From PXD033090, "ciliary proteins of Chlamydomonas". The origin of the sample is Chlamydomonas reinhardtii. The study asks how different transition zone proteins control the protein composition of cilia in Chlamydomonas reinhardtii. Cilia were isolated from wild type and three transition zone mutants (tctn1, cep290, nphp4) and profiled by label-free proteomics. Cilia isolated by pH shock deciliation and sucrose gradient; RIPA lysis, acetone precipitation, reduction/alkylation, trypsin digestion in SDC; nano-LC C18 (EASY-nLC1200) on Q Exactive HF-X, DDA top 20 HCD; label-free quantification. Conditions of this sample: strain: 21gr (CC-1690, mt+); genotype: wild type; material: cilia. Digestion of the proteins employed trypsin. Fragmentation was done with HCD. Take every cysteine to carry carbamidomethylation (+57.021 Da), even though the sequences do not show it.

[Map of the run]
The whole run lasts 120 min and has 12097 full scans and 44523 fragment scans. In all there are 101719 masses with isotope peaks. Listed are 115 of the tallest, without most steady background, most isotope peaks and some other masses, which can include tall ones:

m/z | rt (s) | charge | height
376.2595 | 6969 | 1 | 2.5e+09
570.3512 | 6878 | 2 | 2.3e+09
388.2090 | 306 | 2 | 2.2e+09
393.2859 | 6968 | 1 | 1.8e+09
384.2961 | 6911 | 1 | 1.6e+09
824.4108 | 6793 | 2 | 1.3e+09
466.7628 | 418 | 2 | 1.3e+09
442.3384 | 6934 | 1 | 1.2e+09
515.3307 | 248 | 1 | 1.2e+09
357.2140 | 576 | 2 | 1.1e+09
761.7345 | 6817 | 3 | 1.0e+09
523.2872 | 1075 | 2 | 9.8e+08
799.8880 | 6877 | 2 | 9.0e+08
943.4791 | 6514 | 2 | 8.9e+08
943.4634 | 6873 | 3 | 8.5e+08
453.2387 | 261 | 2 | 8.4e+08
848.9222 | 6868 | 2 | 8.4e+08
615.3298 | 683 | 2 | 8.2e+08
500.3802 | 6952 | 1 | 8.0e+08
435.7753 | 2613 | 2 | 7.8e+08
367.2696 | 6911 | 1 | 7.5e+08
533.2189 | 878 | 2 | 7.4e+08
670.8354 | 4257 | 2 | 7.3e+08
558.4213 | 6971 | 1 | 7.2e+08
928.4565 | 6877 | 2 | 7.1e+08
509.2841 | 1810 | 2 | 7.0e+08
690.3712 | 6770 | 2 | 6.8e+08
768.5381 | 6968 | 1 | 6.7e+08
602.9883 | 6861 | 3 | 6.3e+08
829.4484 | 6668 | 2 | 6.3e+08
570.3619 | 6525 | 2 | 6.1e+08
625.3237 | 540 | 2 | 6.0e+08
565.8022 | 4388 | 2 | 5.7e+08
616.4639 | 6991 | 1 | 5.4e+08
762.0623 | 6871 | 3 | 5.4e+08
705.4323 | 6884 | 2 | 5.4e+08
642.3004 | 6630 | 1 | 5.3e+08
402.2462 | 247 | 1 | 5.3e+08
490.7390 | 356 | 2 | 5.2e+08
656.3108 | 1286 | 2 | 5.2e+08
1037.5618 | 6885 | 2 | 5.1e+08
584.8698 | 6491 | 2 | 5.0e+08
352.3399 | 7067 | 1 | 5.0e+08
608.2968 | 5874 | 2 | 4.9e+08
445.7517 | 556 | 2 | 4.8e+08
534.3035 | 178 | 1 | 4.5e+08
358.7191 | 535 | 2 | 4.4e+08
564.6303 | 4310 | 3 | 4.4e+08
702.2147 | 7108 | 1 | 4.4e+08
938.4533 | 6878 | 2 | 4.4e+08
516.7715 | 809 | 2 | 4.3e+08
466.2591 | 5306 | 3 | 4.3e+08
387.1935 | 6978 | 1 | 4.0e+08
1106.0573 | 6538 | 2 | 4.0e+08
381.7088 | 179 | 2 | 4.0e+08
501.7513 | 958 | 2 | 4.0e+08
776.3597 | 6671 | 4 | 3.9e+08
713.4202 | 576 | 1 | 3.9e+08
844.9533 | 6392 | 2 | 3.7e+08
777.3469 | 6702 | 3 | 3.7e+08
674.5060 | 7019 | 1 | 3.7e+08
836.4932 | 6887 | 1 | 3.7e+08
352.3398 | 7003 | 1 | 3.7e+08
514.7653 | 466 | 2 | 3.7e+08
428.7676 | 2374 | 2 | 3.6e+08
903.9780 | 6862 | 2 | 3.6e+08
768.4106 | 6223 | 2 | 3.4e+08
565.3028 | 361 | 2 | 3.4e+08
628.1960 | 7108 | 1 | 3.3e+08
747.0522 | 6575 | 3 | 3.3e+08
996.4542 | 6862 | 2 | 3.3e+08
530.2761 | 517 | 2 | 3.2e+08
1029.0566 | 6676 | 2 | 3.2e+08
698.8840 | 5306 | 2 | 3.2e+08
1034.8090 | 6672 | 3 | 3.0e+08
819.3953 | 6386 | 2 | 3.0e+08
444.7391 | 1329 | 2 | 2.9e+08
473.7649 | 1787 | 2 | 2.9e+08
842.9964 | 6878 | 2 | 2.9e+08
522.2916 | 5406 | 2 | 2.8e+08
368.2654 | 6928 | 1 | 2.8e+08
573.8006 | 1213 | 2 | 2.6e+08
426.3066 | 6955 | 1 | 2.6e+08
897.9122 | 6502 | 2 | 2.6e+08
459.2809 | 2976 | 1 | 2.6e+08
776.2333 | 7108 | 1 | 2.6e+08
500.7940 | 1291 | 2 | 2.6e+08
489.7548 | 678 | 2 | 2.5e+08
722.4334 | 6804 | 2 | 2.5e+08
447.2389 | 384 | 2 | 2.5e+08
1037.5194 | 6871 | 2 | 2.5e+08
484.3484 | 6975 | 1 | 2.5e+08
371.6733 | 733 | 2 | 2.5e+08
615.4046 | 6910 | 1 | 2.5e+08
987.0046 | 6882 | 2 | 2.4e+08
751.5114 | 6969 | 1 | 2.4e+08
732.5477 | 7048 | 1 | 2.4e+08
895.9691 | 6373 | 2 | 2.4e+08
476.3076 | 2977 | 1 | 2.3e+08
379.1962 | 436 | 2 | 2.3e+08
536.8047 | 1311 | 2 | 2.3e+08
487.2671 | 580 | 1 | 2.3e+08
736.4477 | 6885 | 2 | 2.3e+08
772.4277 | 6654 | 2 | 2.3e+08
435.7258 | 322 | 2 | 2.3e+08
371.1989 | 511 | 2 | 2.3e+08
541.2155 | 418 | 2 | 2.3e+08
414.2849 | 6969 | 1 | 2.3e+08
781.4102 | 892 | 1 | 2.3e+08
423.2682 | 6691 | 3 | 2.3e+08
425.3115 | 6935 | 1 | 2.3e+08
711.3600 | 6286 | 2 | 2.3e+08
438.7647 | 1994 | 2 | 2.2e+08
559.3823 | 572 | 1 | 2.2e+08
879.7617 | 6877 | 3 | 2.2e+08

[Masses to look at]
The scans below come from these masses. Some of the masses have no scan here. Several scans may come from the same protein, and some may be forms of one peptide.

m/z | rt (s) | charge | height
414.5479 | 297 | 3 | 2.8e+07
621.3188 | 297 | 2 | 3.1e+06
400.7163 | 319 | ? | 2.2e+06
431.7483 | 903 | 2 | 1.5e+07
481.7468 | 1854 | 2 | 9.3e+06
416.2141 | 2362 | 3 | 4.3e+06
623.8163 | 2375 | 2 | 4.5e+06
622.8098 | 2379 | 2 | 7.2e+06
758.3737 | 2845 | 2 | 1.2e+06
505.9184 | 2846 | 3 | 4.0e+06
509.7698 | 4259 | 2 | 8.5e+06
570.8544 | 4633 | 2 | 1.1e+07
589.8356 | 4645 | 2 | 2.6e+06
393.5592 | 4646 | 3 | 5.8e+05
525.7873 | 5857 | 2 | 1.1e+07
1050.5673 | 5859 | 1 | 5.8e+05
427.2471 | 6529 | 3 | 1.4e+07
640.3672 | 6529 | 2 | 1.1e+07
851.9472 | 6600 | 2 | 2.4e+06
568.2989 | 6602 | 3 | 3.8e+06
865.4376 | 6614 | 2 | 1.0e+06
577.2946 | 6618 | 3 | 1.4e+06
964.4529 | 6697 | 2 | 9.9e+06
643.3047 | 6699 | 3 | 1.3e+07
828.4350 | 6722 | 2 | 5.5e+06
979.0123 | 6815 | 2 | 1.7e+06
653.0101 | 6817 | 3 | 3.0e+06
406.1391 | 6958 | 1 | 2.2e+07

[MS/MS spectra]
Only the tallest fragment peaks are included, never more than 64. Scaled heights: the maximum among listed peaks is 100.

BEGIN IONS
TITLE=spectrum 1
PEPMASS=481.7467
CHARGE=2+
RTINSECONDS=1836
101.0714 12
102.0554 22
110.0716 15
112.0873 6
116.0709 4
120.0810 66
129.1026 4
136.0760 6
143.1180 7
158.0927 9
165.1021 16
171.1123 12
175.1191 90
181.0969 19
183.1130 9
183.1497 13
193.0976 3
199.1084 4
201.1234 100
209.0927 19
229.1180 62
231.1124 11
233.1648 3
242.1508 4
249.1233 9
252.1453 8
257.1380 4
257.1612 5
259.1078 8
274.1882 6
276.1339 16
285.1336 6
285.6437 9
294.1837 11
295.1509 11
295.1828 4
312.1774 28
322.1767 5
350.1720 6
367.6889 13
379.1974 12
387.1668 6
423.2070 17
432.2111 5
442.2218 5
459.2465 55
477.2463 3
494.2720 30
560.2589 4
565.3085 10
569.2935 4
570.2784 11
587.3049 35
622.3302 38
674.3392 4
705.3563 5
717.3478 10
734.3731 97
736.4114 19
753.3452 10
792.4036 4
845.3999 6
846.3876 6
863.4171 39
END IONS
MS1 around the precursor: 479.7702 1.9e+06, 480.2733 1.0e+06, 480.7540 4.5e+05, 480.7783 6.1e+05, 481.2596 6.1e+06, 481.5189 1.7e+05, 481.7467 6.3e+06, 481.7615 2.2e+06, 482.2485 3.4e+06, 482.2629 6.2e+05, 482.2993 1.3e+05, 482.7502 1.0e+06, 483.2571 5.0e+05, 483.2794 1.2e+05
Peptide matches:
#1 VEFQFHR	99%
Assigned peaks: a(2) = 201.1234; y(5) = 734.3731; y(1) = 175.1191; F immonium = 120.0810; b(2) = 229.1180; y(3) = 459.2465; y(6) = 863.4171; y(4) = 587.3049; y(2) = 312.1774; E immonium = 102.0554; y(6)-H2O++ = 423.2070; internal FQ = 276.1339; H immonium = 110.0716; y(5)++ = 367.6889; Q immonium = 101.0714; y(2)-NH3 = 295.1509; y(4)-NH3 = 570.2784; y(5)-NH3 = 717.3478; y(1)-NH3 = 158.0927; y(4)-NH3++ = 285.6437; y(6)-NH3 = 846.3876; internal FH = 285.1336; y(6)-H2O = 845.3999; R-NH3 immonium = 112.0873; y(3)-NH3 = 442.2218; y(6)++ = 432.2111; y(4)-H2O = 569.2935; internal FH-CO = 257.1380; internal FQFH = 560.2589

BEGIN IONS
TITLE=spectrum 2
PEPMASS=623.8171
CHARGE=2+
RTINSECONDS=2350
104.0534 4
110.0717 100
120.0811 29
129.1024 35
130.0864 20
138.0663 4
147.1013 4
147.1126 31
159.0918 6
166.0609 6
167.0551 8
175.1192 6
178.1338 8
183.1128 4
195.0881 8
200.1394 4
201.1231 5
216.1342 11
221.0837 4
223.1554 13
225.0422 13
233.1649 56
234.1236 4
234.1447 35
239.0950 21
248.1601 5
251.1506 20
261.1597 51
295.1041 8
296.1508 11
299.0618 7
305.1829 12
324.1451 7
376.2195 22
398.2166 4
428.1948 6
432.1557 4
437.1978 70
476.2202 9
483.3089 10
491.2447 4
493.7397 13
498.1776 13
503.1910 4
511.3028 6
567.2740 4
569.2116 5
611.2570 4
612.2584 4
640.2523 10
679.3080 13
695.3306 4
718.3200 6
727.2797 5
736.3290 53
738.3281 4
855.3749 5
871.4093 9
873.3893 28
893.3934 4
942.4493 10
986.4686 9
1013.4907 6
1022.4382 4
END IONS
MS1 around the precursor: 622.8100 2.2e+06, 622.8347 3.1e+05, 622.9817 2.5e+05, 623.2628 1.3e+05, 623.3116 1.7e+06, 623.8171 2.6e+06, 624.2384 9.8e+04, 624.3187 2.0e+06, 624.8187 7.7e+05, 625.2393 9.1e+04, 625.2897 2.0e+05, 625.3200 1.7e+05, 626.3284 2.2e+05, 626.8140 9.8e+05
Peptide matches:
#1 LFLHGGMDAASK	99%
Assigned peaks: H immonium = 110.0717; y(9)++ = 437.1978; a(2) = 233.1649; y(8) = 736.3290; b(2) = 261.1597; y(2) = 234.1447; y(1)-H2O = 129.1024; y(1) = 147.1126; F immonium = 120.0811; y(9) = 873.3893; y(4) = 376.2195; y(1)-NH3 = 130.0864; internal LH = 251.1506; y(10)++ = 493.7397; internal LH-CO = 223.1554; y(7) = 679.3080; y(3) = 305.1829; y(2)-H2O = 216.1342; b(9) = 942.4493; a(4) = 483.3089; y(10) = 986.4686; b(8) = 871.4093; internal HG = 195.0881; y(8)-H2O = 718.3200; y(9)-H2O++ = 428.1948; b(4) = 511.3028; b(10) = 1013.4907; y(9)-H2O = 855.3749; y(11)++ = 567.2740; M immonium = 104.0534; y(5) = 491.2447; internal FLH = 398.2166

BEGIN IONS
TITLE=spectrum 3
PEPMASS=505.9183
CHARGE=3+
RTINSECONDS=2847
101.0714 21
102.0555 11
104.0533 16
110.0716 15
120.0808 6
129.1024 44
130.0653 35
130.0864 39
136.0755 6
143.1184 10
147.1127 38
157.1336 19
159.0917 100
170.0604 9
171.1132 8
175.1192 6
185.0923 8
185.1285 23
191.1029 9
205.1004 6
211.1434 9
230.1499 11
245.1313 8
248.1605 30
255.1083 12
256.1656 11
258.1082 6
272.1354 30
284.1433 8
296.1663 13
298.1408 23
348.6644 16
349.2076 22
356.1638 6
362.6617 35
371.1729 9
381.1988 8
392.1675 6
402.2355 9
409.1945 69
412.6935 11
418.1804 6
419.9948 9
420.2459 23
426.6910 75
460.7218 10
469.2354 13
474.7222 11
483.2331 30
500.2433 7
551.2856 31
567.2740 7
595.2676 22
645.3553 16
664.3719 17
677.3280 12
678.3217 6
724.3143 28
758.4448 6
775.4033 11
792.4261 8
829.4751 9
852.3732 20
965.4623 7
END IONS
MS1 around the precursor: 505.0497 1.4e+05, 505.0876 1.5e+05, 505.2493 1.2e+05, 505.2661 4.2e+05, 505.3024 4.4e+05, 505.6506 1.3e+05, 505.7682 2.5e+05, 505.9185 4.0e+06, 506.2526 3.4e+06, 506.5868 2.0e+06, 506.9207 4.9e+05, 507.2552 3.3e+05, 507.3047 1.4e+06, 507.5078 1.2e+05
Peptide matches:
#1 DRHWEQLMATTK	99%
Assigned peaks: W immonium = 159.0917; b(6)++ = 426.6910; b(3) = 409.1945; y(1)-H2O = 129.1024; y(1)-NH3 = 130.0864; y(1) = 147.1127; b(5)++ = 362.6617; y(5) = 551.2856; b(2) = 272.1354; b(7)++ = 483.2331; y(2) = 248.1605; b(5) = 724.3143; y(4) = 420.2459; b(4)++ = 298.1408; y(3) = 349.2076; b(4) = 595.2676; Q immonium = 101.0714; b(6) = 852.3732; y(6) = 664.3719; M immonium = 104.0533; H immonium = 110.0716; b(2)-NH3 = 255.1083; y(2)-H2O = 230.1499; E immonium = 102.0555; b(7)-NH3++ = 474.7222; y(7)-NH3 = 775.4033; y(4)-H2O = 402.2355; a(3) = 381.1988; y(7) = 792.4261; internal LM = 245.1313; prec-NH3+++ = 500.2433; b(7) = 965.4623; b(6)-NH3++ = 418.1804; internal EQ = 258.1082; b(3)-NH3 = 392.1675; b(3)++ = 205.1004

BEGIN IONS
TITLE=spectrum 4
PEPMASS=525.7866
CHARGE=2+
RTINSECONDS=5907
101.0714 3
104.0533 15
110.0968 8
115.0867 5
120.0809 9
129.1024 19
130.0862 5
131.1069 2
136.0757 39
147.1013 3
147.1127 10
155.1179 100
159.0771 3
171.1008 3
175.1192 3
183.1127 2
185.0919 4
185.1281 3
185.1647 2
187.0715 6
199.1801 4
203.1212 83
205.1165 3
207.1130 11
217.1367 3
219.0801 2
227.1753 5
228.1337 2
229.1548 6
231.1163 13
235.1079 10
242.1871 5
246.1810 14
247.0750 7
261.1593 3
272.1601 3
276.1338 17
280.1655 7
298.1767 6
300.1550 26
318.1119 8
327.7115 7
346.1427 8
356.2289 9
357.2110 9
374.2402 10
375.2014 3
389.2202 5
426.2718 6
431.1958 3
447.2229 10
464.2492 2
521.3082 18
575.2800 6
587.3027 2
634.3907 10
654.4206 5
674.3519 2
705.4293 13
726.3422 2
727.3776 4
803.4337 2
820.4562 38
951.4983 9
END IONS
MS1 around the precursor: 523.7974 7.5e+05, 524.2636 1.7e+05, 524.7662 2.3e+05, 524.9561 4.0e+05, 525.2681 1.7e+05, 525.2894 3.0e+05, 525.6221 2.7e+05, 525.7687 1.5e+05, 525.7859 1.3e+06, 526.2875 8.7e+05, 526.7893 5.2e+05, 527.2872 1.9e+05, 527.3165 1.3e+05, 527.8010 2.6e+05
Peptide matches:
#1 VMDALFQVK	99%
Assigned peaks: a(2) = 203.1212; y(7) = 820.4562; internal DAL = 300.1550; y(1)-H2O = 129.1024; y(4) = 521.3082; internal FQ = 276.1338; M immonium = 104.0533; y(2) = 246.1810; y(6) = 705.4293; b(2) = 231.1163; y(1) = 147.1127; y(5) = 634.3907; internal DALF = 447.2229; y(3) = 374.2402; y(8) = 951.4983; F immonium = 120.0809; y(3)-H2O = 356.2289; y(3)-NH3 = 357.2110; internal MDA = 318.1119; b(3) = 346.1427; internal MD = 247.0750; y(2)-NH3 = 229.1548; internal DA = 187.0715; internal LFQ = 389.2202; y(1)-NH3 = 130.0862; y(4)++ = 261.1593; Q immonium = 101.0714; internal FQV = 375.2014; internal MDAL = 431.1958; internal AL = 185.1281; internal DA-CO = 159.0771; y(7)-NH3 = 803.4337; internal QV = 228.1337; internal MD-CO = 219.0801

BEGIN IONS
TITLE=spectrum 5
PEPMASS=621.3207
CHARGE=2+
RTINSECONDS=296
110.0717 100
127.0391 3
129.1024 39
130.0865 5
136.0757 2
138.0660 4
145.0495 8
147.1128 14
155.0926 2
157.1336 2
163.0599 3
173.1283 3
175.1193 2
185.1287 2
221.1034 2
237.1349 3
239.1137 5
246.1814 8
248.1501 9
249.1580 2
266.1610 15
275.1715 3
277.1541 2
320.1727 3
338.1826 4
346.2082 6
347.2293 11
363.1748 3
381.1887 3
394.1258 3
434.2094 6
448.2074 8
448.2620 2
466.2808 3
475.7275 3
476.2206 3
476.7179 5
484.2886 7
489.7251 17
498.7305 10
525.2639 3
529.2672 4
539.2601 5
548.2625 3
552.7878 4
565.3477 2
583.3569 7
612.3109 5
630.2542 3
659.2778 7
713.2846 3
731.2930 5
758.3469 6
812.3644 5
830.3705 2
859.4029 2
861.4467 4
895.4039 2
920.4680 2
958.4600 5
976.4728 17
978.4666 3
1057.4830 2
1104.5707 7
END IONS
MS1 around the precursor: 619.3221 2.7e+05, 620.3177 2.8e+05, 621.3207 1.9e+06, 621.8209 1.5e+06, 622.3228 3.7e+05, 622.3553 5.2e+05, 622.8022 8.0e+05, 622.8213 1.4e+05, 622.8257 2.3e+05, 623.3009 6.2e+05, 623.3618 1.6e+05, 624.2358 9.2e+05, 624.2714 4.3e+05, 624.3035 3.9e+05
Peptide matches:
#1 HKDYDVHTVK	99%
Assigned peaks: H immonium = 110.0717; y(1)-H2O = 129.1024; y(8) = 976.4728; b(8)-H2O++ = 489.7251; b(2) = 266.1610; y(1) = 147.1128; y(3) = 347.2293; b(8)++ = 498.7305; b(2)-H2O = 248.1501; b(7)++ = 448.2074; y(2) = 246.1814; b(5) = 659.2778; y(9) = 1104.5707; y(4) = 484.2886; y(5) = 583.3569; b(6) = 758.3469; prec-H2O++ = 612.3109; y(1)-NH3 = 130.0865; y(8)-H2O = 958.4600; b(9)-H2O++ = 539.2601; internal HT = 239.1137; y(7) = 861.4467; internal VHT = 338.1826; y(9)++ = 552.7878; y(4)-H2O = 466.2808; internal VHT-H2O = 320.1727; b(9)++ = 548.2625; internal DYD = 394.1258; b(3)-H2O = 363.1748; internal VH = 237.1349; b(3) = 381.1887; y(5)-H2O = 565.3477; b(7) = 895.4039; Y immonium = 136.0757; internal HT-H2O = 221.1034

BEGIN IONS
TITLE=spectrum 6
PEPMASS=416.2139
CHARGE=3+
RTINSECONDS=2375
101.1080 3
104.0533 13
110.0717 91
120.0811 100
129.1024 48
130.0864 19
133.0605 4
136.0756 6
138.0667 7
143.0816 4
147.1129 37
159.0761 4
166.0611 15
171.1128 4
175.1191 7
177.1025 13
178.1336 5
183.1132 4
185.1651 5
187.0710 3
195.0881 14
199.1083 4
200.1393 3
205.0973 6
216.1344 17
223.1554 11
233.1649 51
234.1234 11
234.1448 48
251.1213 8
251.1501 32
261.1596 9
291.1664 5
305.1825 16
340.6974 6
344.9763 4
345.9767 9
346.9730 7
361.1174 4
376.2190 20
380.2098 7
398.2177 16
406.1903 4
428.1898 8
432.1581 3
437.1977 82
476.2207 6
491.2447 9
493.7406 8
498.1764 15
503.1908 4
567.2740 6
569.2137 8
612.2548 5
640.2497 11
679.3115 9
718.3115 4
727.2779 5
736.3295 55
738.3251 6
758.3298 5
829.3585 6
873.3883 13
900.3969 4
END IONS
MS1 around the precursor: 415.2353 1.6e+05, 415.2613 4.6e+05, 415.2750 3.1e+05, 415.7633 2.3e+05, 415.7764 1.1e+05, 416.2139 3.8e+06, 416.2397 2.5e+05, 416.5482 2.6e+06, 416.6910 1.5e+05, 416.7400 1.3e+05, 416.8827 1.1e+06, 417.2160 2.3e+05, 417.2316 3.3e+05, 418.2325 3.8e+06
Same neutral mass as scan 2, at another charge and at about the same time. The peaks in common include that scan's y(4), y(5), y(7), y(8), y(9), y(9)++, y(10)++ and y(11)++.
Peptide matches:
#1 LFLHGGMDAASK	99%
Assigned peaks: F immonium = 120.0811; H immonium = 110.0717; y(9)++ = 437.1977; y(8) = 736.3295; a(2) = 233.1649; y(2) = 234.1448; y(1)-H2O = 129.1024; y(1) = 147.1129; internal LH = 251.1501; y(4) = 376.2190; y(1)-NH3 = 130.0864; y(2)-H2O = 216.1344; y(3) = 305.1825; internal FLH = 398.2177; internal HG = 195.0881; y(9) = 873.3883; M immonium = 104.0533; internal LH-CO = 223.1554; y(7) = 679.3115; y(5) = 491.2447; b(2) = 261.1596; y(10)++ = 493.7406; y(9)-H2O++ = 428.1898; y(11)++ = 567.2740; internal GGMD = 361.1174; internal AA = 143.0816; internal AS = 159.0761; internal DA = 187.0710; K immonium = 101.1080

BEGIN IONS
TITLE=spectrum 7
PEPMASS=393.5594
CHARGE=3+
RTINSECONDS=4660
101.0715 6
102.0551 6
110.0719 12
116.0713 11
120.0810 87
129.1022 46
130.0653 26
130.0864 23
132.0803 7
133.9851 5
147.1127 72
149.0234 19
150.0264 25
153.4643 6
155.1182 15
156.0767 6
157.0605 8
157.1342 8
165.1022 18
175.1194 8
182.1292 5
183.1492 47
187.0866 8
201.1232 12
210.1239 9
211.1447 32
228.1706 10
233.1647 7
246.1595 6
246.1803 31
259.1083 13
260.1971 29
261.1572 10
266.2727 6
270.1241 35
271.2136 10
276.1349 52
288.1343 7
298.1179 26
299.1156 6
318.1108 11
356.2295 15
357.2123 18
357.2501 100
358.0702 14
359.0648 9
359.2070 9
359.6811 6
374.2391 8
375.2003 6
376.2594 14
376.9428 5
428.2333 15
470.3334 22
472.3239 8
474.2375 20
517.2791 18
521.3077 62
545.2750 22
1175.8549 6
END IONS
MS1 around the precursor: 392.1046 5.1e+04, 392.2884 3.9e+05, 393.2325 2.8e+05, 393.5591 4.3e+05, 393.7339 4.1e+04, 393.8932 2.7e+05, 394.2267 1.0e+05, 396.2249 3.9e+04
Relative to scan 4, the neutral mass is about 128.10 Da heavier. The peaks in common include that scan's y(1), y(2), y(3), y(4) and y(4)++. Moved by the same mass: that scan's b(2) to 359.2070 (b(3) here), b(3) to 474.2375 (b(4) here).
Peptide matches:
#1 KVMDALFQVK	99%
Assigned peaks: F immonium = 120.0810; y(1) = 147.1127; y(4) = 521.3077; y(1)-H2O = 129.1022; b(2)-NH3 = 211.1447; y(2) = 246.1803; y(1)-NH3 = 130.0864; b(5) = 545.2750; b(4) = 474.2375; y(3)-NH3 = 357.2123; a(5) = 517.2791; y(3)-H2O = 356.2295; internal MDA = 318.1108; b(2) = 228.1706; y(4)++ = 261.1572; b(3) = 359.2070; y(3) = 374.2391; Q immonium = 101.0715; internal FQV = 375.2003

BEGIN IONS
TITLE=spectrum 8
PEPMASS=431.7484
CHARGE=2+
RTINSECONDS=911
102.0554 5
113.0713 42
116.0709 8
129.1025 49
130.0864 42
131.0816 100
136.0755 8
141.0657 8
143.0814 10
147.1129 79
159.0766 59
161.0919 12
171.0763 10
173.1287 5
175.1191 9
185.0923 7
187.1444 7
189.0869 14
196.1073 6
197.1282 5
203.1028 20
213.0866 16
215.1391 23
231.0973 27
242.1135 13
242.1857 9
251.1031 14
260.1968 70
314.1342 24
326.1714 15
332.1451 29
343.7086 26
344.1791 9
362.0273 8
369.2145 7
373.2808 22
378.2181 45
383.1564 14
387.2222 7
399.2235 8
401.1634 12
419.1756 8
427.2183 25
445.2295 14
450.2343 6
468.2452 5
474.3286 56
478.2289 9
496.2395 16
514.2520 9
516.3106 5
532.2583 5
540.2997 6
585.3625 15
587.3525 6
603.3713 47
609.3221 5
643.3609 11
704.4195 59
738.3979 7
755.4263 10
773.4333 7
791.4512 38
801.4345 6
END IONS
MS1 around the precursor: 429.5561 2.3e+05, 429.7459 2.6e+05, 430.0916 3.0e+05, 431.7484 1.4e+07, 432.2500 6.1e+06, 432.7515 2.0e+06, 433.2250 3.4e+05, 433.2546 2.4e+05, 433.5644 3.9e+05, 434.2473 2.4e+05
Peptide matches:
#1 ASTETLLK	99%
Assigned peaks: a(2) = 131.0816; y(1) = 147.1129; y(2) = 260.1968; b(2) = 159.0766; y(6) = 704.4195; y(4) = 474.3286; y(1)-H2O = 129.1025; y(5) = 603.3713; y(1)-NH3 = 130.0864; y(7) = 791.4512; internal TET = 332.1451; internal TE = 231.0973; y(6)-H2O++ = 343.7086; internal TET-H2O = 314.1342; internal TL = 215.1391; y(3) = 373.2808; internal TE-CO = 203.1028; internal TE-H2O = 213.0866; y(5)-H2O = 585.3625; internal ETL-H2O = 326.1714; internal ST = 189.0869; internal TETL = 445.2295; b(3)-H2O = 242.1135; internal ST-CO = 161.0919; internal ST-H2O = 171.0763; y(2)-H2O = 242.1857; internal ETL = 344.1791; b(2)-H2O = 141.0657; internal STET = 419.1756; y(7)-H2O = 773.4333; internal TL-CO = 187.1444; y(7)-H2O++ = 387.2222; internal TL-H2O = 197.1282; E immonium = 102.0554

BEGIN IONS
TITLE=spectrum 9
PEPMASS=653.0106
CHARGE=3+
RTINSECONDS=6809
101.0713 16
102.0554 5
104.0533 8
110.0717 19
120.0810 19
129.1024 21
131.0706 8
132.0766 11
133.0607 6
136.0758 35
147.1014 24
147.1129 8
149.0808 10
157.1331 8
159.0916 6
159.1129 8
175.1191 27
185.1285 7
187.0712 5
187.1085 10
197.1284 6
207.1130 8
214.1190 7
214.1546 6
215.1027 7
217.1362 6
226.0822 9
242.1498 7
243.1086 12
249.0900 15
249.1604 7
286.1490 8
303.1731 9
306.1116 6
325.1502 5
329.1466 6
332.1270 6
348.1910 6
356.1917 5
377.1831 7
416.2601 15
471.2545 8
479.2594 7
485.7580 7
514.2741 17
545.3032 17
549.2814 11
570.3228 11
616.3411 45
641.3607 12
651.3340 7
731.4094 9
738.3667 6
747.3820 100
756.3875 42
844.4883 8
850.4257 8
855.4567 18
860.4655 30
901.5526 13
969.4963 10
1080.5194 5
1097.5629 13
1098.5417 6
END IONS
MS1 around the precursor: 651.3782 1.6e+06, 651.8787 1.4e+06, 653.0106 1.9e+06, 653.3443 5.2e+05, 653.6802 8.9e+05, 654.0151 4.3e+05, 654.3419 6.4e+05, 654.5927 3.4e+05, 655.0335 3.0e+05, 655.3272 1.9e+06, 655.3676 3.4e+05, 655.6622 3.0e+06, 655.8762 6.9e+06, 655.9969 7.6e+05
Peptide matches:
#1 KLNDVADVNQIMAEIQR	99%
Assigned peaks: y(6) = 747.3820; y(5) = 616.3411; b(7) = 756.3875; y(7) = 860.4655; y(1) = 175.1191; b(8) = 855.4567; y(4) = 545.3032; Q immonium = 101.0713; y(3) = 416.2601; b(10) = 1097.5629; internal NQ = 243.1086; b(6) = 641.3607; b(5) = 570.3228; b(10)++ = 549.2814; internal DV-CO = 187.1085; b(9) = 969.4963; y(2) = 303.1731; M immonium = 104.0533; b(4) = 471.2545; y(2)-NH3 = 286.1490; internal VN = 214.1190; internal QI = 242.1498; internal DV = 215.1027; y(8)-H2O++ = 485.7580; internal MAE = 332.1270; internal QI-CO = 214.1546; internal NDV = 329.1466; internal AD = 187.0712; internal NQI = 356.1917; E immonium = 102.0554; b(10)-NH3 = 1080.5194

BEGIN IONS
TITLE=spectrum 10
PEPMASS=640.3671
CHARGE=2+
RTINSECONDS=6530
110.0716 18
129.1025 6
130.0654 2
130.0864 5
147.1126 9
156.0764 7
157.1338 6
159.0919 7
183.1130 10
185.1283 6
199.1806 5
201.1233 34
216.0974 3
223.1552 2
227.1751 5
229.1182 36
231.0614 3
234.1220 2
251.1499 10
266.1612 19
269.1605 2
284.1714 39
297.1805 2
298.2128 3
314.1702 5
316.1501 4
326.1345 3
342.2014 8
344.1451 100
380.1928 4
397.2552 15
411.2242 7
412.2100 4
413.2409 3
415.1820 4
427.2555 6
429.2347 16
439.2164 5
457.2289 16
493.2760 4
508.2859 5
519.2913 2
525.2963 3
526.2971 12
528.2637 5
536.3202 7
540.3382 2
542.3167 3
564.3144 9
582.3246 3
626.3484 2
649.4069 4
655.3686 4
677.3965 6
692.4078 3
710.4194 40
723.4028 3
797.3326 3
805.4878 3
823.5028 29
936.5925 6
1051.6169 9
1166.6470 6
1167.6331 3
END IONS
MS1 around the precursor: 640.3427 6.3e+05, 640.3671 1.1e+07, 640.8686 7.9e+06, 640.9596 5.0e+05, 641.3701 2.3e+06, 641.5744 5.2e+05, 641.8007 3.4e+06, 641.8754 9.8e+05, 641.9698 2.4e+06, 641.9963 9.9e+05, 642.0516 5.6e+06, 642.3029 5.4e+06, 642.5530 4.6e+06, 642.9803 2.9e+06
Peptide matches:
#1 LDDLLALELHK	99%
Assigned peaks: b(3) = 344.1451; y(6) = 710.4194; y(2) = 284.1714; b(2) = 229.1182; a(2) = 201.1233; y(7) = 823.5028; y(2)-H2O = 266.1612; H immonium = 110.0716; a(4) = 429.2347; b(4) = 457.2289; y(3) = 397.2552; y(4) = 526.2971; internal LH = 251.1499; y(1) = 147.1126; y(9) = 1051.6169; internal DLL = 342.2014; internal LA = 185.1283; y(1)-H2O = 129.1025; y(8) = 936.5925; internal LA-CO = 157.1338; y(10) = 1166.6470; internal LALE = 427.2555; internal LL = 227.1751; y(1)-NH3 = 130.0864; internal ALE = 314.1702; internal LL-CO = 199.1806; y(4)-H2O = 508.2859; b(4)-H2O = 439.2164; internal ELH = 380.1928; a(3) = 316.1501; internal LELH = 493.2760; b(3)-H2O = 326.1345; internal LLA = 298.2128; internal DD = 231.0614; y(7)-H2O = 805.4878; internal DLLA = 413.2409; y(6)-H2O = 692.4078; internal LH-CO = 223.1552

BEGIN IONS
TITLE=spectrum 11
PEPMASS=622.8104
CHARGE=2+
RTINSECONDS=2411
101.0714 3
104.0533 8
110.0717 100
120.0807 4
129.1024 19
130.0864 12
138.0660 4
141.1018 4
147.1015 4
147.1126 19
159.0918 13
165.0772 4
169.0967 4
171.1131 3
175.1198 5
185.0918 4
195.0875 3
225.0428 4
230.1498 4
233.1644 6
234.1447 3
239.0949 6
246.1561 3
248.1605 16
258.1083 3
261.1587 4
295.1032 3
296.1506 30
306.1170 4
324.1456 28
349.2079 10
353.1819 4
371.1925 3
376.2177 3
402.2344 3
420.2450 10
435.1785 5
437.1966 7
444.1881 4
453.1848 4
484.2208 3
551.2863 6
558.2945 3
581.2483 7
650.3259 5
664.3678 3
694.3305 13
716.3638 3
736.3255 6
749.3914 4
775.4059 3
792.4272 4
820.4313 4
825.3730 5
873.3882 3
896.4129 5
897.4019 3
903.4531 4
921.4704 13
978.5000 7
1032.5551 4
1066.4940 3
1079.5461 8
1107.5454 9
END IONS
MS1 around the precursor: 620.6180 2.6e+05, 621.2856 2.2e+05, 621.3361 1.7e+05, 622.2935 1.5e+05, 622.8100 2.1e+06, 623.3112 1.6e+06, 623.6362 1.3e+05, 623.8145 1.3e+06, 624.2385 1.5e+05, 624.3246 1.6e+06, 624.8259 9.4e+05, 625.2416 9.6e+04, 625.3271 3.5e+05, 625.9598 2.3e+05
Relative to scan 3, the neutral mass is about 271.13 Da lighter. The peaks in common include that scan's y(1), y(2), y(3), y(4), y(5), y(6) and y(7). Shifted by that mass: that scan's b(4) to 324.1456 (b(2) here), b(5) to 453.1848 (b(3) here), b(6) to 581.2483 (b(4) here), b(7) to 694.3305 (b(5) here).
Peptide matches:
#1 HWEQLMATTK	99%
Assigned peaks: H immonium = 110.0717; a(2) = 296.1506; b(2) = 324.1456; y(1)-H2O = 129.1024; y(1) = 147.1126; y(2) = 248.1605; W immonium = 159.0918; b(5) = 694.3305; y(8) = 921.4704; y(1)-NH3 = 130.0864; y(3) = 349.2079; y(4) = 420.2450; y(9) = 1107.5454; M immonium = 104.0533; b(4) = 581.2483; y(5) = 551.2863; b(6) = 825.3730; b(3)-H2O = 435.1785; b(7) = 896.4129; y(2)-H2O = 230.1498; internal WEQ = 444.1881; y(7) = 792.4272; internal EQL-H2O = 353.1819; y(8)-H2O = 903.4531; b(3) = 453.1848; y(6) = 664.3678; internal EQ = 258.1083; internal EQL = 371.1925; y(7)-NH3 = 775.4059; y(4)-H2O = 402.2344; Q immonium = 101.0714

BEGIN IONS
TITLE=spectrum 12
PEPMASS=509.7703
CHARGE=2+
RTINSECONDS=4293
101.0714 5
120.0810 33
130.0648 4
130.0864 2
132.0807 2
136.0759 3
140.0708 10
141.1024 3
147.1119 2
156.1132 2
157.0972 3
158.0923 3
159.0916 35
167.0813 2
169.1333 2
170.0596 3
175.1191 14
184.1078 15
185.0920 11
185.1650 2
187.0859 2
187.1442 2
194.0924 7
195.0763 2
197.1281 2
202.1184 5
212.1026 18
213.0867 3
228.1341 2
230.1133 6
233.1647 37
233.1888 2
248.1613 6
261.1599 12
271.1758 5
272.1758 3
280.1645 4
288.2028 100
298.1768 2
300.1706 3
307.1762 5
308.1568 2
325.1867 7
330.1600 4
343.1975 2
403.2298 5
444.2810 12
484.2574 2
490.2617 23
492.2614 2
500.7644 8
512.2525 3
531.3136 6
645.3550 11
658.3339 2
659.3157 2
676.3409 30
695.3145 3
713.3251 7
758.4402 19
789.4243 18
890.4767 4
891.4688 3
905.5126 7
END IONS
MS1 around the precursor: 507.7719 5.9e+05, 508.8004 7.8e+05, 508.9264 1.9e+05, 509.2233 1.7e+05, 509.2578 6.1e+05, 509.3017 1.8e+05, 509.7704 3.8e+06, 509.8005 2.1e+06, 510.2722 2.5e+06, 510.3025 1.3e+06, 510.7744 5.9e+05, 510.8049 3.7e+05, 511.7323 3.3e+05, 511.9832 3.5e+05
Peptide matches:
#1 QTLWSDIR	99%
Assigned peaks: y(2) = 288.2028; W immonium = 159.0916; y(5) = 676.3409; y(4) = 490.2617; y(6) = 789.4243; b(2)-H2O = 212.1026; y(1) = 175.1191; prec-H2O++ = 500.7644; b(6)-H2O = 713.3251; b(3)-H2O = 325.1867; b(2) = 230.1133; a(1) = 101.0714; a(2) = 202.1184; y(2)-NH3 = 271.1758; y(3) = 403.2298; y(5)-NH3++ = 330.1600; y(7) = 890.4767; internal LW-CO = 272.1758; y(1)-NH3 = 158.0923; internal LW = 300.1706; b(4)-NH3 = 512.2525; b(2)-NH3 = 213.0867; y(5)-NH3 = 659.3157; b(3) = 343.1975; y(5)-H2O = 658.3339
Another precursor seems to contribute: LFLNSPVTK, charge 2, m/z 509.80; its peaks: y(1) = 147.1119; y(2) = 248.1613; b(2) = 261.1599; y(4) = 444.2810; y(5) = 531.3136; y(6) = 645.3550; y(7) = 758.4402; y(8) = 905.5126

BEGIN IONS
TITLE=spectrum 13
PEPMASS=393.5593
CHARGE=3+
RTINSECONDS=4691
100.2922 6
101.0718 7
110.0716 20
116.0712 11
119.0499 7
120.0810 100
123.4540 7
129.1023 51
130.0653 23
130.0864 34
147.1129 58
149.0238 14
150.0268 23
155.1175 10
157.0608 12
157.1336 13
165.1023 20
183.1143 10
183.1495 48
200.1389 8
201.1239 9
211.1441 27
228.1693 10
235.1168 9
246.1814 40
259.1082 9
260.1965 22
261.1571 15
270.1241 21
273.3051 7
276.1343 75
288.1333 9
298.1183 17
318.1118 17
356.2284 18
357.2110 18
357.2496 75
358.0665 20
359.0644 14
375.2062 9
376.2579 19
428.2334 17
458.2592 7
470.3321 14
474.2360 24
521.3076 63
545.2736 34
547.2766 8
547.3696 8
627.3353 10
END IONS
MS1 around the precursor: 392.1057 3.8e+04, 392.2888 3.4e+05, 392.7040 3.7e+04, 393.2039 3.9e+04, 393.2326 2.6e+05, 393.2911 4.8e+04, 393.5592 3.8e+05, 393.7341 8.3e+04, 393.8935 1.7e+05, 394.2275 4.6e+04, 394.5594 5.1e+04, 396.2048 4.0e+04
Same precursor as scan 7. Recurring here: that scan's b(2), b(4), b(5), y(1), y(2), y(4) and y(4)++.
Peptide matches:
#1 KVMDALFQVK	99%
Assigned peaks: F immonium = 120.0810; y(4) = 521.3076; y(1) = 147.1129; y(1)-H2O = 129.1023; y(2) = 246.1814; b(5) = 545.2736; y(1)-NH3 = 130.0864; b(2)-NH3 = 211.1441; b(4) = 474.2360; y(3)-NH3 = 357.2110; y(3)-H2O = 356.2284; internal MDA = 318.1118; y(4)++ = 261.1571; b(2) = 228.1693; Q immonium = 101.0718

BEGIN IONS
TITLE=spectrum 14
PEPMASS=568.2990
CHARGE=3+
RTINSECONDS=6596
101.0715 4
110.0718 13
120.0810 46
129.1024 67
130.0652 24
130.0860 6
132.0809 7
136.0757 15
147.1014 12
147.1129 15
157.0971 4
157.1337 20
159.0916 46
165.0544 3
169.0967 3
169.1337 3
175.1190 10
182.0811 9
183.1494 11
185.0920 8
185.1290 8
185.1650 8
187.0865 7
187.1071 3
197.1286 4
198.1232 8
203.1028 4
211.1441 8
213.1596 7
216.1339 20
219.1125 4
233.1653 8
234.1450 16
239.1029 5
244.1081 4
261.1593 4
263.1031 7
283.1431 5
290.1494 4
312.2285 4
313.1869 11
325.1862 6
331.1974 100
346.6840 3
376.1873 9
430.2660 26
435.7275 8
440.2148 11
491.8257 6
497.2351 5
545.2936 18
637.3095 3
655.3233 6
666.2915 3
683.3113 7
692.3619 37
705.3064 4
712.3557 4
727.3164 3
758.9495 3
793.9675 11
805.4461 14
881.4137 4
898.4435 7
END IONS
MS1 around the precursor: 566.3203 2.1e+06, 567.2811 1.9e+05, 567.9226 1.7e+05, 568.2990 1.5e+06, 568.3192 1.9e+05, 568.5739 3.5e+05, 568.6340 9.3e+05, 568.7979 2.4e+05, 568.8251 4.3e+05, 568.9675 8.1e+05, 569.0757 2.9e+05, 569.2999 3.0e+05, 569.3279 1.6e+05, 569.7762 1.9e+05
Peptide matches:
#1 SKPLNDGWLFDVPSK	99%
Assigned peaks: y(3) = 331.1974; y(1)-H2O = 129.1024; W immonium = 159.0916; F immonium = 120.0810; y(6) = 692.3619; y(4) = 430.2660; b(2) = 216.1339; y(5) = 545.2936; y(2) = 234.1450; y(1) = 147.1129; y(7) = 805.4461; internal PLND = 440.2148; b(3) = 313.1869; internal PL-CO = 183.1494; internal LFD = 376.1873; internal LF-CO = 233.1653; internal PL = 211.1441; b(2)-H2O = 198.1232; internal PS = 185.0920; internal PLNDGW = 683.3113; internal FD = 263.1031; b(8) = 898.4435; internal PLN = 325.1862; y(1)-NH3 = 130.0860; internal PLNDG = 497.2351; internal VP = 197.1286; b(7) = 712.3557; internal LF = 261.1593; b(8)-NH3 = 881.4137; internal GW = 244.1081; b(3)++ = 157.0971; internal VP-CO = 169.1337; y(6)++ = 346.6840; b(11)++ = 637.3095

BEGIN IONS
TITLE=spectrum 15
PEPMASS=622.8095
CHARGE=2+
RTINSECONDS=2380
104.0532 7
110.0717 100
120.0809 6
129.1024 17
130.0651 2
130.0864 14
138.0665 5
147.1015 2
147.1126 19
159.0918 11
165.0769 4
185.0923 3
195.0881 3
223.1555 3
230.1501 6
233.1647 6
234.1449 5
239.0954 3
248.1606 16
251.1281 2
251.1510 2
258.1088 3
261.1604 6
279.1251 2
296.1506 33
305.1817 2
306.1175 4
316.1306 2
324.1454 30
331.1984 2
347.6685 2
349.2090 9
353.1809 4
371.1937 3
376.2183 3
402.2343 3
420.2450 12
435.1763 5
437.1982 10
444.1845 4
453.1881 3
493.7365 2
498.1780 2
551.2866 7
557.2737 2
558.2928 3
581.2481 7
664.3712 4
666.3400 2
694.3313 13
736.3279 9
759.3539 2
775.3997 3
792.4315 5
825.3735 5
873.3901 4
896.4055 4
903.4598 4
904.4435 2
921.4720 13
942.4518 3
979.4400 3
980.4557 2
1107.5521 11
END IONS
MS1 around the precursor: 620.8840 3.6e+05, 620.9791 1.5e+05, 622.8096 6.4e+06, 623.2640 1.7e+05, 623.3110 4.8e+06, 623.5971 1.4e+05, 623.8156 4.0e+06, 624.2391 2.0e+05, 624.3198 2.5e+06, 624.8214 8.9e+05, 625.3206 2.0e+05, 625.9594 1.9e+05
Same precursor as scan 11. The peaks in common include scan 11's y(2), y(3), y(4), y(5), y(6), y(7), y(8) and y(9).
Peptide matches:
#1 HWEQLMATTK	99%
Assigned peaks: H immonium = 110.0717; a(2) = 296.1506; b(2) = 324.1454; y(1) = 147.1126; y(1)-H2O = 129.1024; y(2) = 248.1606; y(1)-NH3 = 130.0864; y(8) = 921.4720; b(5) = 694.3313; y(4) = 420.2450; W immonium = 159.0918; y(9) = 1107.5521; y(3) = 349.2090; b(4) = 581.2481; M immonium = 104.0532; y(5) = 551.2866; y(2)-H2O = 230.1501; b(6) = 825.3735; y(7) = 792.4315; b(3)-H2O = 435.1763; internal EQL-H2O = 353.1809; y(6) = 664.3712; b(7) = 896.4055; y(8)-H2O = 903.4598; internal EQL = 371.1937; internal EQ = 258.1088; b(3) = 453.1881; b(8)-H2O = 979.4400; y(4)-H2O = 402.2343; y(7)-NH3 = 775.3997; y(8)-NH3 = 904.4435; internal WE = 316.1306; a(5) = 666.3400; internal WEQL = 557.2737; b(5)++ = 347.6685; y(3)-H2O = 331.1984

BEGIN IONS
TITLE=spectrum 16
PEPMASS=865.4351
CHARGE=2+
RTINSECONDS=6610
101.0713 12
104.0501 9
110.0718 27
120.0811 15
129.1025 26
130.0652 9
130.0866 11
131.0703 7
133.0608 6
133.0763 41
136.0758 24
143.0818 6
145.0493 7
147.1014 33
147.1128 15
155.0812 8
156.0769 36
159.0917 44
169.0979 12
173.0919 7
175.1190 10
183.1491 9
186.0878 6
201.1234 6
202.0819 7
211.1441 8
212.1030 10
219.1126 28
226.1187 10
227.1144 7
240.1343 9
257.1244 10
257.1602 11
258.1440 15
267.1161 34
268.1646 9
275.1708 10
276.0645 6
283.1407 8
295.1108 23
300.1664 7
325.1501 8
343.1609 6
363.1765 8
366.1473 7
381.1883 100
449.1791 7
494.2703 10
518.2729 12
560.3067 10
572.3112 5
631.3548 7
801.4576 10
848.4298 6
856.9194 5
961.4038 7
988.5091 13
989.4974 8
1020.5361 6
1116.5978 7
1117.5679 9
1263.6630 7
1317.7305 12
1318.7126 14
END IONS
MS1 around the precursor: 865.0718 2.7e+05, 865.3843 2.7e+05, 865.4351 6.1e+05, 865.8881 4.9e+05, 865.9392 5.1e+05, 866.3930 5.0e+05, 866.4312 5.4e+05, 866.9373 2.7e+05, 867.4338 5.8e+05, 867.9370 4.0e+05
Peptide matches:
#1 YMATFKDEILGWQK	99%
Assigned peaks: W immonium = 159.0917; a(2) = 267.1161; y(1)-H2O = 129.1025; Y immonium = 136.0758; b(2) = 295.1108; y(2)-NH3 = 258.1440; y(1) = 147.1128; F immonium = 120.0811; y(8) = 988.5091; y(4) = 518.2729; Q immonium = 101.0713; y(2)-H2O = 257.1602; y(1)-NH3 = 130.0866; y(2) = 275.1708; b(3) = 366.1473; y(10) = 1263.6630; y(5) = 631.3548; y(9) = 1116.5978; b(4)-H2O = 449.1791; prec-NH3++ = 856.9194

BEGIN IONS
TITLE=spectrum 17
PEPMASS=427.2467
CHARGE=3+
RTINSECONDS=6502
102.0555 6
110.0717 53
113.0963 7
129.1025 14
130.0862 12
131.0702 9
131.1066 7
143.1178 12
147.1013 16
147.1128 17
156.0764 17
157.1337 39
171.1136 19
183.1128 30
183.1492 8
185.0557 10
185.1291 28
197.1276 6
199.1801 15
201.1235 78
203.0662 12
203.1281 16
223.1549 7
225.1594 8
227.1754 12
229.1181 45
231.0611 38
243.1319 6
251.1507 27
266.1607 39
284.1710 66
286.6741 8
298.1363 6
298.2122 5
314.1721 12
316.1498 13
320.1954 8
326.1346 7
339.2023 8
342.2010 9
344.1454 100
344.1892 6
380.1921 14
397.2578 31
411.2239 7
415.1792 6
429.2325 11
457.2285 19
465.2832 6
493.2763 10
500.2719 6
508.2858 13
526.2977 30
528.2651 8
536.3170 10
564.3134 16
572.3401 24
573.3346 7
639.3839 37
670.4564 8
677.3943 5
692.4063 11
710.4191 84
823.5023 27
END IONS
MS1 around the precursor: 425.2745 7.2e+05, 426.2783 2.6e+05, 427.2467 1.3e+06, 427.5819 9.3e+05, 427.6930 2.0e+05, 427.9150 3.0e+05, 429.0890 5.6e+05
Same neutral mass as scan 10, in a different charge state and at about the same time. The peaks in common include that scan's b(3), b(4), y(1), y(2), y(3), y(4), y(6) and y(7).
Peptide matches:
#1 LDDLLALELHK	99%
Assigned peaks: b(3) = 344.1454; y(6) = 710.4191; a(2) = 201.1235; y(2) = 284.1710; H immonium = 110.0717; b(2) = 229.1181; internal LA-CO = 157.1337; y(2)-H2O = 266.1607; internal DD = 231.0611; y(5) = 639.3839; y(3) = 397.2578; y(4) = 526.2977; internal LA = 185.1291; internal LH = 251.1507; y(7) = 823.5023; b(4) = 457.2285; y(1) = 147.1128; internal LL-CO = 199.1801; y(1)-H2O = 129.1025; internal ELH = 380.1921; a(3) = 316.1498; y(4)-H2O = 508.2858; internal DD-CO = 203.0662; internal LL = 227.1754; y(1)-NH3 = 130.0862; internal ALE = 314.1721; a(4) = 429.2325; y(6)-H2O = 692.4063; internal LELH = 493.2763; internal DLL = 342.2010; y(5)++ = 320.1954; internal LH-CO = 223.1549; b(3)-H2O = 326.1346; E immonium = 102.0555; internal LE = 243.1319; internal LLA = 298.2122

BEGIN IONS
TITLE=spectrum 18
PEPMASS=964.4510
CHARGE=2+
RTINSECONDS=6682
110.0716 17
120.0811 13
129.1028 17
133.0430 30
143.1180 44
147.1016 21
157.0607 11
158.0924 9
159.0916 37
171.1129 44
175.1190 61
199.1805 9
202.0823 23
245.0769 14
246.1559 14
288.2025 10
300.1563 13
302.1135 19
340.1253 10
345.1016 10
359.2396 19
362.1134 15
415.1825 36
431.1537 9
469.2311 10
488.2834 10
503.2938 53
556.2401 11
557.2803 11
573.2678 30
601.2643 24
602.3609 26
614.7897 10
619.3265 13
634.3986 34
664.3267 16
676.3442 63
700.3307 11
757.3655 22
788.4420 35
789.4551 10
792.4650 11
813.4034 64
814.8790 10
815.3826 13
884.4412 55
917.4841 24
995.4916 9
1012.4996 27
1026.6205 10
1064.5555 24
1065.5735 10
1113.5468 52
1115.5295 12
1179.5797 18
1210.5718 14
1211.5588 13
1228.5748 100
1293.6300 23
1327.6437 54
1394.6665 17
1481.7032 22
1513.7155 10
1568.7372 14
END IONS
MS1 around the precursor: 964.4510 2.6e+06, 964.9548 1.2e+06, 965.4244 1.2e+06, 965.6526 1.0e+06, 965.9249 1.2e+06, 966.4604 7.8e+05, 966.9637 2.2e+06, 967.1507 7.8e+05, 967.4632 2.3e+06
Peptide matches:
#1 GLEDWVDTQAHGMELAR	99%
Assigned peaks: y(11) = 1228.5748; y(7) = 813.4034; y(6) = 676.3442; y(1) = 175.1190; y(8) = 884.4412; y(12) = 1327.6437; y(10) = 1113.5468; b(2) = 171.1129; a(2) = 143.1180; W immonium = 159.0916; b(4) = 415.1825; a(5) = 573.2678; y(9) = 1012.4996; b(5) = 601.2643; y(13)++ = 757.3655; internal DW = 302.1135; y(3) = 359.2396; H immonium = 110.0716; y(12)++ = 664.3267; y(11)-H2O = 1210.5718; internal ED = 245.0769; y(2) = 246.1559; y(14)++ isotope = 815.3826; y(11)-NH3 = 1211.5588; y(5) = 619.3265; b(3) = 300.1563; b(6) = 700.3307; y(10)++ = 557.2803; y(14)++ = 814.8790; y(13) = 1513.7155; y(11)++ = 614.7897; y(4) = 488.2834; internal EDW = 431.1537; y(1)-NH3 = 158.0924

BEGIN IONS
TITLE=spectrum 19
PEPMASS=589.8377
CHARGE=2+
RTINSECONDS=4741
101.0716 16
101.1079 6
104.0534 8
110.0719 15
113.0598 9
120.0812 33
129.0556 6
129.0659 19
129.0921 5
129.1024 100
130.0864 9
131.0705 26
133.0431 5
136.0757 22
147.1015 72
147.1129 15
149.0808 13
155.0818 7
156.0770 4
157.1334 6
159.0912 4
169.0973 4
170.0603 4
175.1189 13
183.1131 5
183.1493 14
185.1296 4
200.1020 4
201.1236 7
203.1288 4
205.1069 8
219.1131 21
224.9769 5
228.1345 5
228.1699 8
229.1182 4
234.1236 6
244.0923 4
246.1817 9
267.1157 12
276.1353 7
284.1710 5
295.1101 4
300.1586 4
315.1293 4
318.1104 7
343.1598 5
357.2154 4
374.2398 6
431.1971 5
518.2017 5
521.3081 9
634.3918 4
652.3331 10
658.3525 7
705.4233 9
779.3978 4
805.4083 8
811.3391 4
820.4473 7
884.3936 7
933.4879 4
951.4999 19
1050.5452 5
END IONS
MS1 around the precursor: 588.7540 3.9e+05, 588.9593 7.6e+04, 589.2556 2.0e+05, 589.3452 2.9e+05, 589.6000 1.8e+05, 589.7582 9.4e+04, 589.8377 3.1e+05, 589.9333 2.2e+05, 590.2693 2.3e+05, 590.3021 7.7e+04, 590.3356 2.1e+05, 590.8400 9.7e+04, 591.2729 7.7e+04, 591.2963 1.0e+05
Same neutral mass as scan 7, in a different charge state. Shared peaks include that scan's b(2), y(1), y(2), y(3) and y(4).
Peptide matches:
#1 KVMDALFQVK	99%
Assigned peaks: y(1)-H2O = 129.1024; F immonium = 120.0812; y(8) = 951.4999; Q immonium = 101.0716; y(1) = 147.1129; y(1)-NH3 = 130.0864; y(2) = 246.1817; y(4) = 521.3081; y(6) = 705.4233; M immonium = 104.0534; b(2) = 228.1699; y(7) = 820.4473; b(6) = 658.3525; internal MDA = 318.1104; a(1) = 101.1079; y(3) = 374.2398; internal MDAL = 431.1971; y(3)-NH3 = 357.2154; b(8) = 933.4879; y(5) = 634.3918

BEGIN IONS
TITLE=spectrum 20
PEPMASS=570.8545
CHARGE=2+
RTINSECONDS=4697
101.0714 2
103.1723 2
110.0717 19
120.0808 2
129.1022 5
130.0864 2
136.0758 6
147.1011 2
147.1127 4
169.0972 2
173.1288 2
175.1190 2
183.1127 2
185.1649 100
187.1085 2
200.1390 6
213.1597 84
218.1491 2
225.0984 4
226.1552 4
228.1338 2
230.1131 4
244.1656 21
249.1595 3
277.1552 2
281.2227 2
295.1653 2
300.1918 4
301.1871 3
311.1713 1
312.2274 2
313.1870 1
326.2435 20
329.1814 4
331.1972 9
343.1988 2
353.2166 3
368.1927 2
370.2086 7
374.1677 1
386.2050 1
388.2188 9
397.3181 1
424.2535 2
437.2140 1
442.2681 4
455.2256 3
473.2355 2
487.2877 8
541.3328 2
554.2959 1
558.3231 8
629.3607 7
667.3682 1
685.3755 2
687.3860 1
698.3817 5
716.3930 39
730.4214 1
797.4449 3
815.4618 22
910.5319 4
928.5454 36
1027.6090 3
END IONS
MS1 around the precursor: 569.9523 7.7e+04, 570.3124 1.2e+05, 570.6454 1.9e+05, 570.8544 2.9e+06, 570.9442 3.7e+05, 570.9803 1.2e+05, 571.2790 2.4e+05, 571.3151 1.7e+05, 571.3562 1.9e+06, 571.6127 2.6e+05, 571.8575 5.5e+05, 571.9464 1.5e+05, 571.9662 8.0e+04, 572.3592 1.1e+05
Peptide matches:
#1 IVLVSAAVGSPK	99%
Assigned peaks: a(2) = 185.1649; b(2) = 213.1597; y(8) = 716.3930; y(10) = 928.5454; y(9) = 815.4618; y(2) = 244.1656; b(3) = 326.2435; y(4) = 388.2188; y(3) = 331.1972; y(6) = 558.3231; y(5) = 487.2877; y(7) = 629.3607; y(4)-H2O = 370.2086; y(8)-H2O = 698.3817; y(1)-H2O = 129.1022; y(2)-H2O = 226.1552; y(1) = 147.1127; internal SAA = 230.1131; y(10)-H2O = 910.5319; internal LVS = 300.1918; internal VSAA = 329.1814; y(11) = 1027.6090; y(9)-H2O = 797.4449; y(1)-NH3 = 130.0864; internal VLV = 312.2274; internal AVG = 228.1338; internal VS = 187.1085; internal VS-H2O = 169.0972; y(3)-H2O = 313.1870

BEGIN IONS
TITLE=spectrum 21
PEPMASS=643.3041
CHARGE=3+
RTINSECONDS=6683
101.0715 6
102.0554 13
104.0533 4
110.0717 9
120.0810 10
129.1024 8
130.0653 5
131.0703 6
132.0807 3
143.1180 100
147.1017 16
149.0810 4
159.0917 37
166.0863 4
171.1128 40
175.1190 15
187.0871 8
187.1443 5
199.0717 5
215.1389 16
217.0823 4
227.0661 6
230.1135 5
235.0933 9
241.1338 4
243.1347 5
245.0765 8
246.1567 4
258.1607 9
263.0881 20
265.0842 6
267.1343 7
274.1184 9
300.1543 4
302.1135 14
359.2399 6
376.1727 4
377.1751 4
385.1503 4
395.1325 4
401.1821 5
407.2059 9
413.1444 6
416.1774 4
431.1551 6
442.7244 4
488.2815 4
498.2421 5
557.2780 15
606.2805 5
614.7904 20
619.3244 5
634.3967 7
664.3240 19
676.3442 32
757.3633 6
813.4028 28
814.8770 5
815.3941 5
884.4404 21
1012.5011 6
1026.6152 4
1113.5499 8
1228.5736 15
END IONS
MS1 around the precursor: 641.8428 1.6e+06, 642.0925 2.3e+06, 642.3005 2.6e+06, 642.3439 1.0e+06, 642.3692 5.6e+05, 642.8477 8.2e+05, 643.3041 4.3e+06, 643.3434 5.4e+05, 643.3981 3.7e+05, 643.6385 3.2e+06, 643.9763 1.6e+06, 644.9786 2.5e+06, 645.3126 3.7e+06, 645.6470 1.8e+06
The same neutral mass as scan 18, at another charge and at about the same time. Shared peaks include scan 18's y(9), y(10), y(10)++, y(11), y(11)++, y(12)++, y(13)++ and y(14)++.
Peptide matches:
#1 GLEDWVDTQAHGMELAR	99%
Assigned peaks: a(2) = 143.1180; b(2) = 171.1128; W immonium = 159.0917; y(6) = 676.3442; y(7) = 813.4028; y(8) = 884.4404; y(11)++ = 614.7904; y(12)++ = 664.3240; internal LE-CO = 215.1389; y(1) = 175.1190; y(10)++ = 557.2780; y(11) = 1228.5736; internal DW = 302.1135; E immonium = 102.0554; H immonium = 110.0717; y(7)++ = 407.2059; internal DW-CO = 274.1184; y(10) = 1113.5499; internal ED = 245.0765; y(3) = 359.2399; Q immonium = 101.0715; y(13)++ = 757.3633; y(9) = 1012.5011; internal ED-H2O = 227.0661; internal EDW-H2O = 413.1444; internal EDW = 431.1551; y(9)-NH3++ = 498.2421; internal TQ = 230.1135; internal DT-H2O = 199.0717; y(14)++ = 814.8770; y(5) = 619.3244; internal LE = 243.1347; internal DWV = 401.1821; y(11)-NH3++ = 606.2805; b(3) = 300.1543; y(2) = 246.1567; M immonium = 104.0533; y(8)++ = 442.7244; internal DTQA = 416.1774; y(4) = 488.2815; internal DT = 217.0823

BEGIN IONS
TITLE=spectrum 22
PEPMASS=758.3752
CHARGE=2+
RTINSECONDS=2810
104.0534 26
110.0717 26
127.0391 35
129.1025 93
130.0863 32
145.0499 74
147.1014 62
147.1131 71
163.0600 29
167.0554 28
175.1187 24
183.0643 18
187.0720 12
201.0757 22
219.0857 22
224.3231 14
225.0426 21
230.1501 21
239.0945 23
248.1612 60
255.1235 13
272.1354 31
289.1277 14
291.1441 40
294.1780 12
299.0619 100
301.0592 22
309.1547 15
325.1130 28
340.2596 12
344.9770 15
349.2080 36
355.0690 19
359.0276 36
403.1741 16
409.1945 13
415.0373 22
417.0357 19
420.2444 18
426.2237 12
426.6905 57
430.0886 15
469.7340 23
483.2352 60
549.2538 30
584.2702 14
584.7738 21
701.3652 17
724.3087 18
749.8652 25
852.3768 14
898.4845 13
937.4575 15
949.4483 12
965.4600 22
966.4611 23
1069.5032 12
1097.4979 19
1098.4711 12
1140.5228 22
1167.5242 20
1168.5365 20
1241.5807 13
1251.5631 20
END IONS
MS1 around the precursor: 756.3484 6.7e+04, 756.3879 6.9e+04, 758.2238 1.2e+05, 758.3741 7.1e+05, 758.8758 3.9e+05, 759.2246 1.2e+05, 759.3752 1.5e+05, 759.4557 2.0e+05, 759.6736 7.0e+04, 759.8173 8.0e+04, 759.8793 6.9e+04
Same neutral mass as scan 3, at another charge. Recurring here: scan 3's b(6), b(6)++, b(7), b(7)++, y(1), y(2), y(3) and y(4).
Peptide matches:
#1 DRHWEQLMATTK	99%
Assigned peaks: y(1)-H2O = 129.1025; y(1) = 147.1131; y(2) = 248.1612; b(7)++ = 483.2352; b(6)++ = 426.6905; y(3) = 349.2080; y(1)-NH3 = 130.0863; b(2) = 272.1354; M immonium = 104.0534; H immonium = 110.0717; prec-NH3++ = 749.8652; b(7) isotope = 966.4611; b(7) = 965.4600; y(2)-H2O = 230.1501; b(10)-NH3 = 1251.5631; b(9) isotope = 1168.5365; b(9) = 1167.5242; y(4) = 420.2444; b(5) = 724.3087; b(6) = 852.3768; b(9)++ = 584.2702; b(3) = 409.1945

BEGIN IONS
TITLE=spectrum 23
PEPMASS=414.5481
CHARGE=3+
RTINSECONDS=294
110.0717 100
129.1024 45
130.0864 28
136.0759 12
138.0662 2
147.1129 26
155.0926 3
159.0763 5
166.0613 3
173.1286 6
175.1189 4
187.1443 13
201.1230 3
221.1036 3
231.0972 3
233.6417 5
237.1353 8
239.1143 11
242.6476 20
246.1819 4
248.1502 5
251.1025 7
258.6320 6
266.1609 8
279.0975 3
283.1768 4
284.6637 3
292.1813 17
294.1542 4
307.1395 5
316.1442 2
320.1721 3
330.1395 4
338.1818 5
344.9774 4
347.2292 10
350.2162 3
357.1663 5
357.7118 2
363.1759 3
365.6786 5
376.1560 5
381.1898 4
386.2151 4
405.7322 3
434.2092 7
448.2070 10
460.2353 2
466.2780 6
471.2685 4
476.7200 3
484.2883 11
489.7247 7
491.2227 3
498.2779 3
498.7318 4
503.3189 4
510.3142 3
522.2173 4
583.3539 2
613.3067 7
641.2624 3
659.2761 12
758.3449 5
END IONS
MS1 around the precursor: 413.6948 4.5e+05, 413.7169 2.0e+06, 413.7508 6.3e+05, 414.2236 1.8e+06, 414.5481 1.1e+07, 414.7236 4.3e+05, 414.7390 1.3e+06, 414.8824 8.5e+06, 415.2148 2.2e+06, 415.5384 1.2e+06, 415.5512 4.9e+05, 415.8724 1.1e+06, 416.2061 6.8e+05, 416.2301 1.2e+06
The same neutral mass as scan 5, in a different charge state and at about the same time. The peaks in common include that scan's b(6), b(7)++, b(8)++, y(1), y(2), y(3), y(4) and y(5).
Peptide matches:
#1 HKDYDVHTVK	99%
Assigned peaks: H immonium = 110.0717; y(1)-H2O = 129.1024; y(1)-NH3 = 130.0864; y(1) = 147.1129; y(4)++ = 242.6476; y(5)++ = 292.1813; Y immonium = 136.0759; b(5) = 659.2761; y(4) = 484.2883; internal HT = 239.1143; b(7)++ = 448.2070; y(3) = 347.2292; b(2) = 266.1609; internal VH = 237.1353; internal DY-CO = 251.1025; b(8)-H2O++ = 489.7247; internal TV-CO = 173.1286; y(4)-H2O = 466.2780; internal VHT = 338.1818; b(2)-H2O = 248.1502; y(4)-H2O++ = 233.6417; b(6) = 758.3449; y(5)-H2O++ = 283.1768; y(2) = 246.1819; internal KDYD = 522.2173; b(3) = 381.1898; b(8)++ = 498.7318; b(5)++ = 330.1395; b(3)-H2O = 363.1759; internal VHT-H2O = 320.1721; internal DY = 279.0975; internal HT-H2O = 221.1036; internal TV = 201.1230; b(5)-H2O = 641.2624; y(5) = 583.3539

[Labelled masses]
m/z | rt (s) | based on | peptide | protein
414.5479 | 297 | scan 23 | HKDYDVHTVK | ODA11
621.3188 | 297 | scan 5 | HKDYDVHTVK | ODA11
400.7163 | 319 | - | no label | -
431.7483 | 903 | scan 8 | ASTETLLK | ODA11
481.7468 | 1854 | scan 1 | VEFQFHR | ODA11
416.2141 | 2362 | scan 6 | LFLHGGMDAASK | ODA11
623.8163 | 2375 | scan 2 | LFLHGGMDAASK | ODA11
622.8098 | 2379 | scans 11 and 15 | HWEQLMATTK | ODA11
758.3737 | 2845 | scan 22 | DRHWEQLMATTK | ODA11
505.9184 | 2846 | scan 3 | DRHWEQLMATTK | ODA11
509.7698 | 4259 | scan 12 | QTLWSDIR | ODA11
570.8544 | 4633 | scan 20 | IVLVSAAVGSPK | ODA11
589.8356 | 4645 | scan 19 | KVMDALFQVK | ODA11
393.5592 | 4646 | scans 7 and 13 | KVMDALFQVK | ODA11
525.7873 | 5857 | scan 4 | VMDALFQVK | ODA11
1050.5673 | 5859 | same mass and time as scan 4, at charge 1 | VMDALFQVK | ODA11
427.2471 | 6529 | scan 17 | LDDLLALELHK | ODA11
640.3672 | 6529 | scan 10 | LDDLLALELHK | ODA11
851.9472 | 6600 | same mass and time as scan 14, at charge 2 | SKPLNDGWLFDVPSK | ODA11
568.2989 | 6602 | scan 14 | SKPLNDGWLFDVPSK | ODA11
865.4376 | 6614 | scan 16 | YMATFKDEILGWQK | ODA11
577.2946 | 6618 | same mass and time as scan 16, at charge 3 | YMATFKDEILGWQK | ODA11
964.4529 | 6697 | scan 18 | GLEDWVDTQAHGMELAR | ODA11
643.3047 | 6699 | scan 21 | GLEDWVDTQAHGMELAR | ODA11
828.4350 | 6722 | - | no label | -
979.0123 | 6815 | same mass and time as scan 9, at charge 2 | KLNDVADVNQIMAEIQR | ODA11
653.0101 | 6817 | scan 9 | KLNDVADVNQIMAEIQR | ODA11
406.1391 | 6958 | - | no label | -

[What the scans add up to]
- Scans 1, 2, 3, 4, 5, 6, 7, 8, 9, 10, 11, 12, 13, 14, 15, 16, 17, 18, 19, 20, 21, 22 and 23: 15 peptides of Dynein alpha chain, flagellar outer arm (ODA11, Q39610). These scans cover residues 865-889, 916-927, 951-975, 990-999, 1169-1176, 1231-1242, 1254-1264, 1296-1312 and 1336-1366 of its 4499 residues.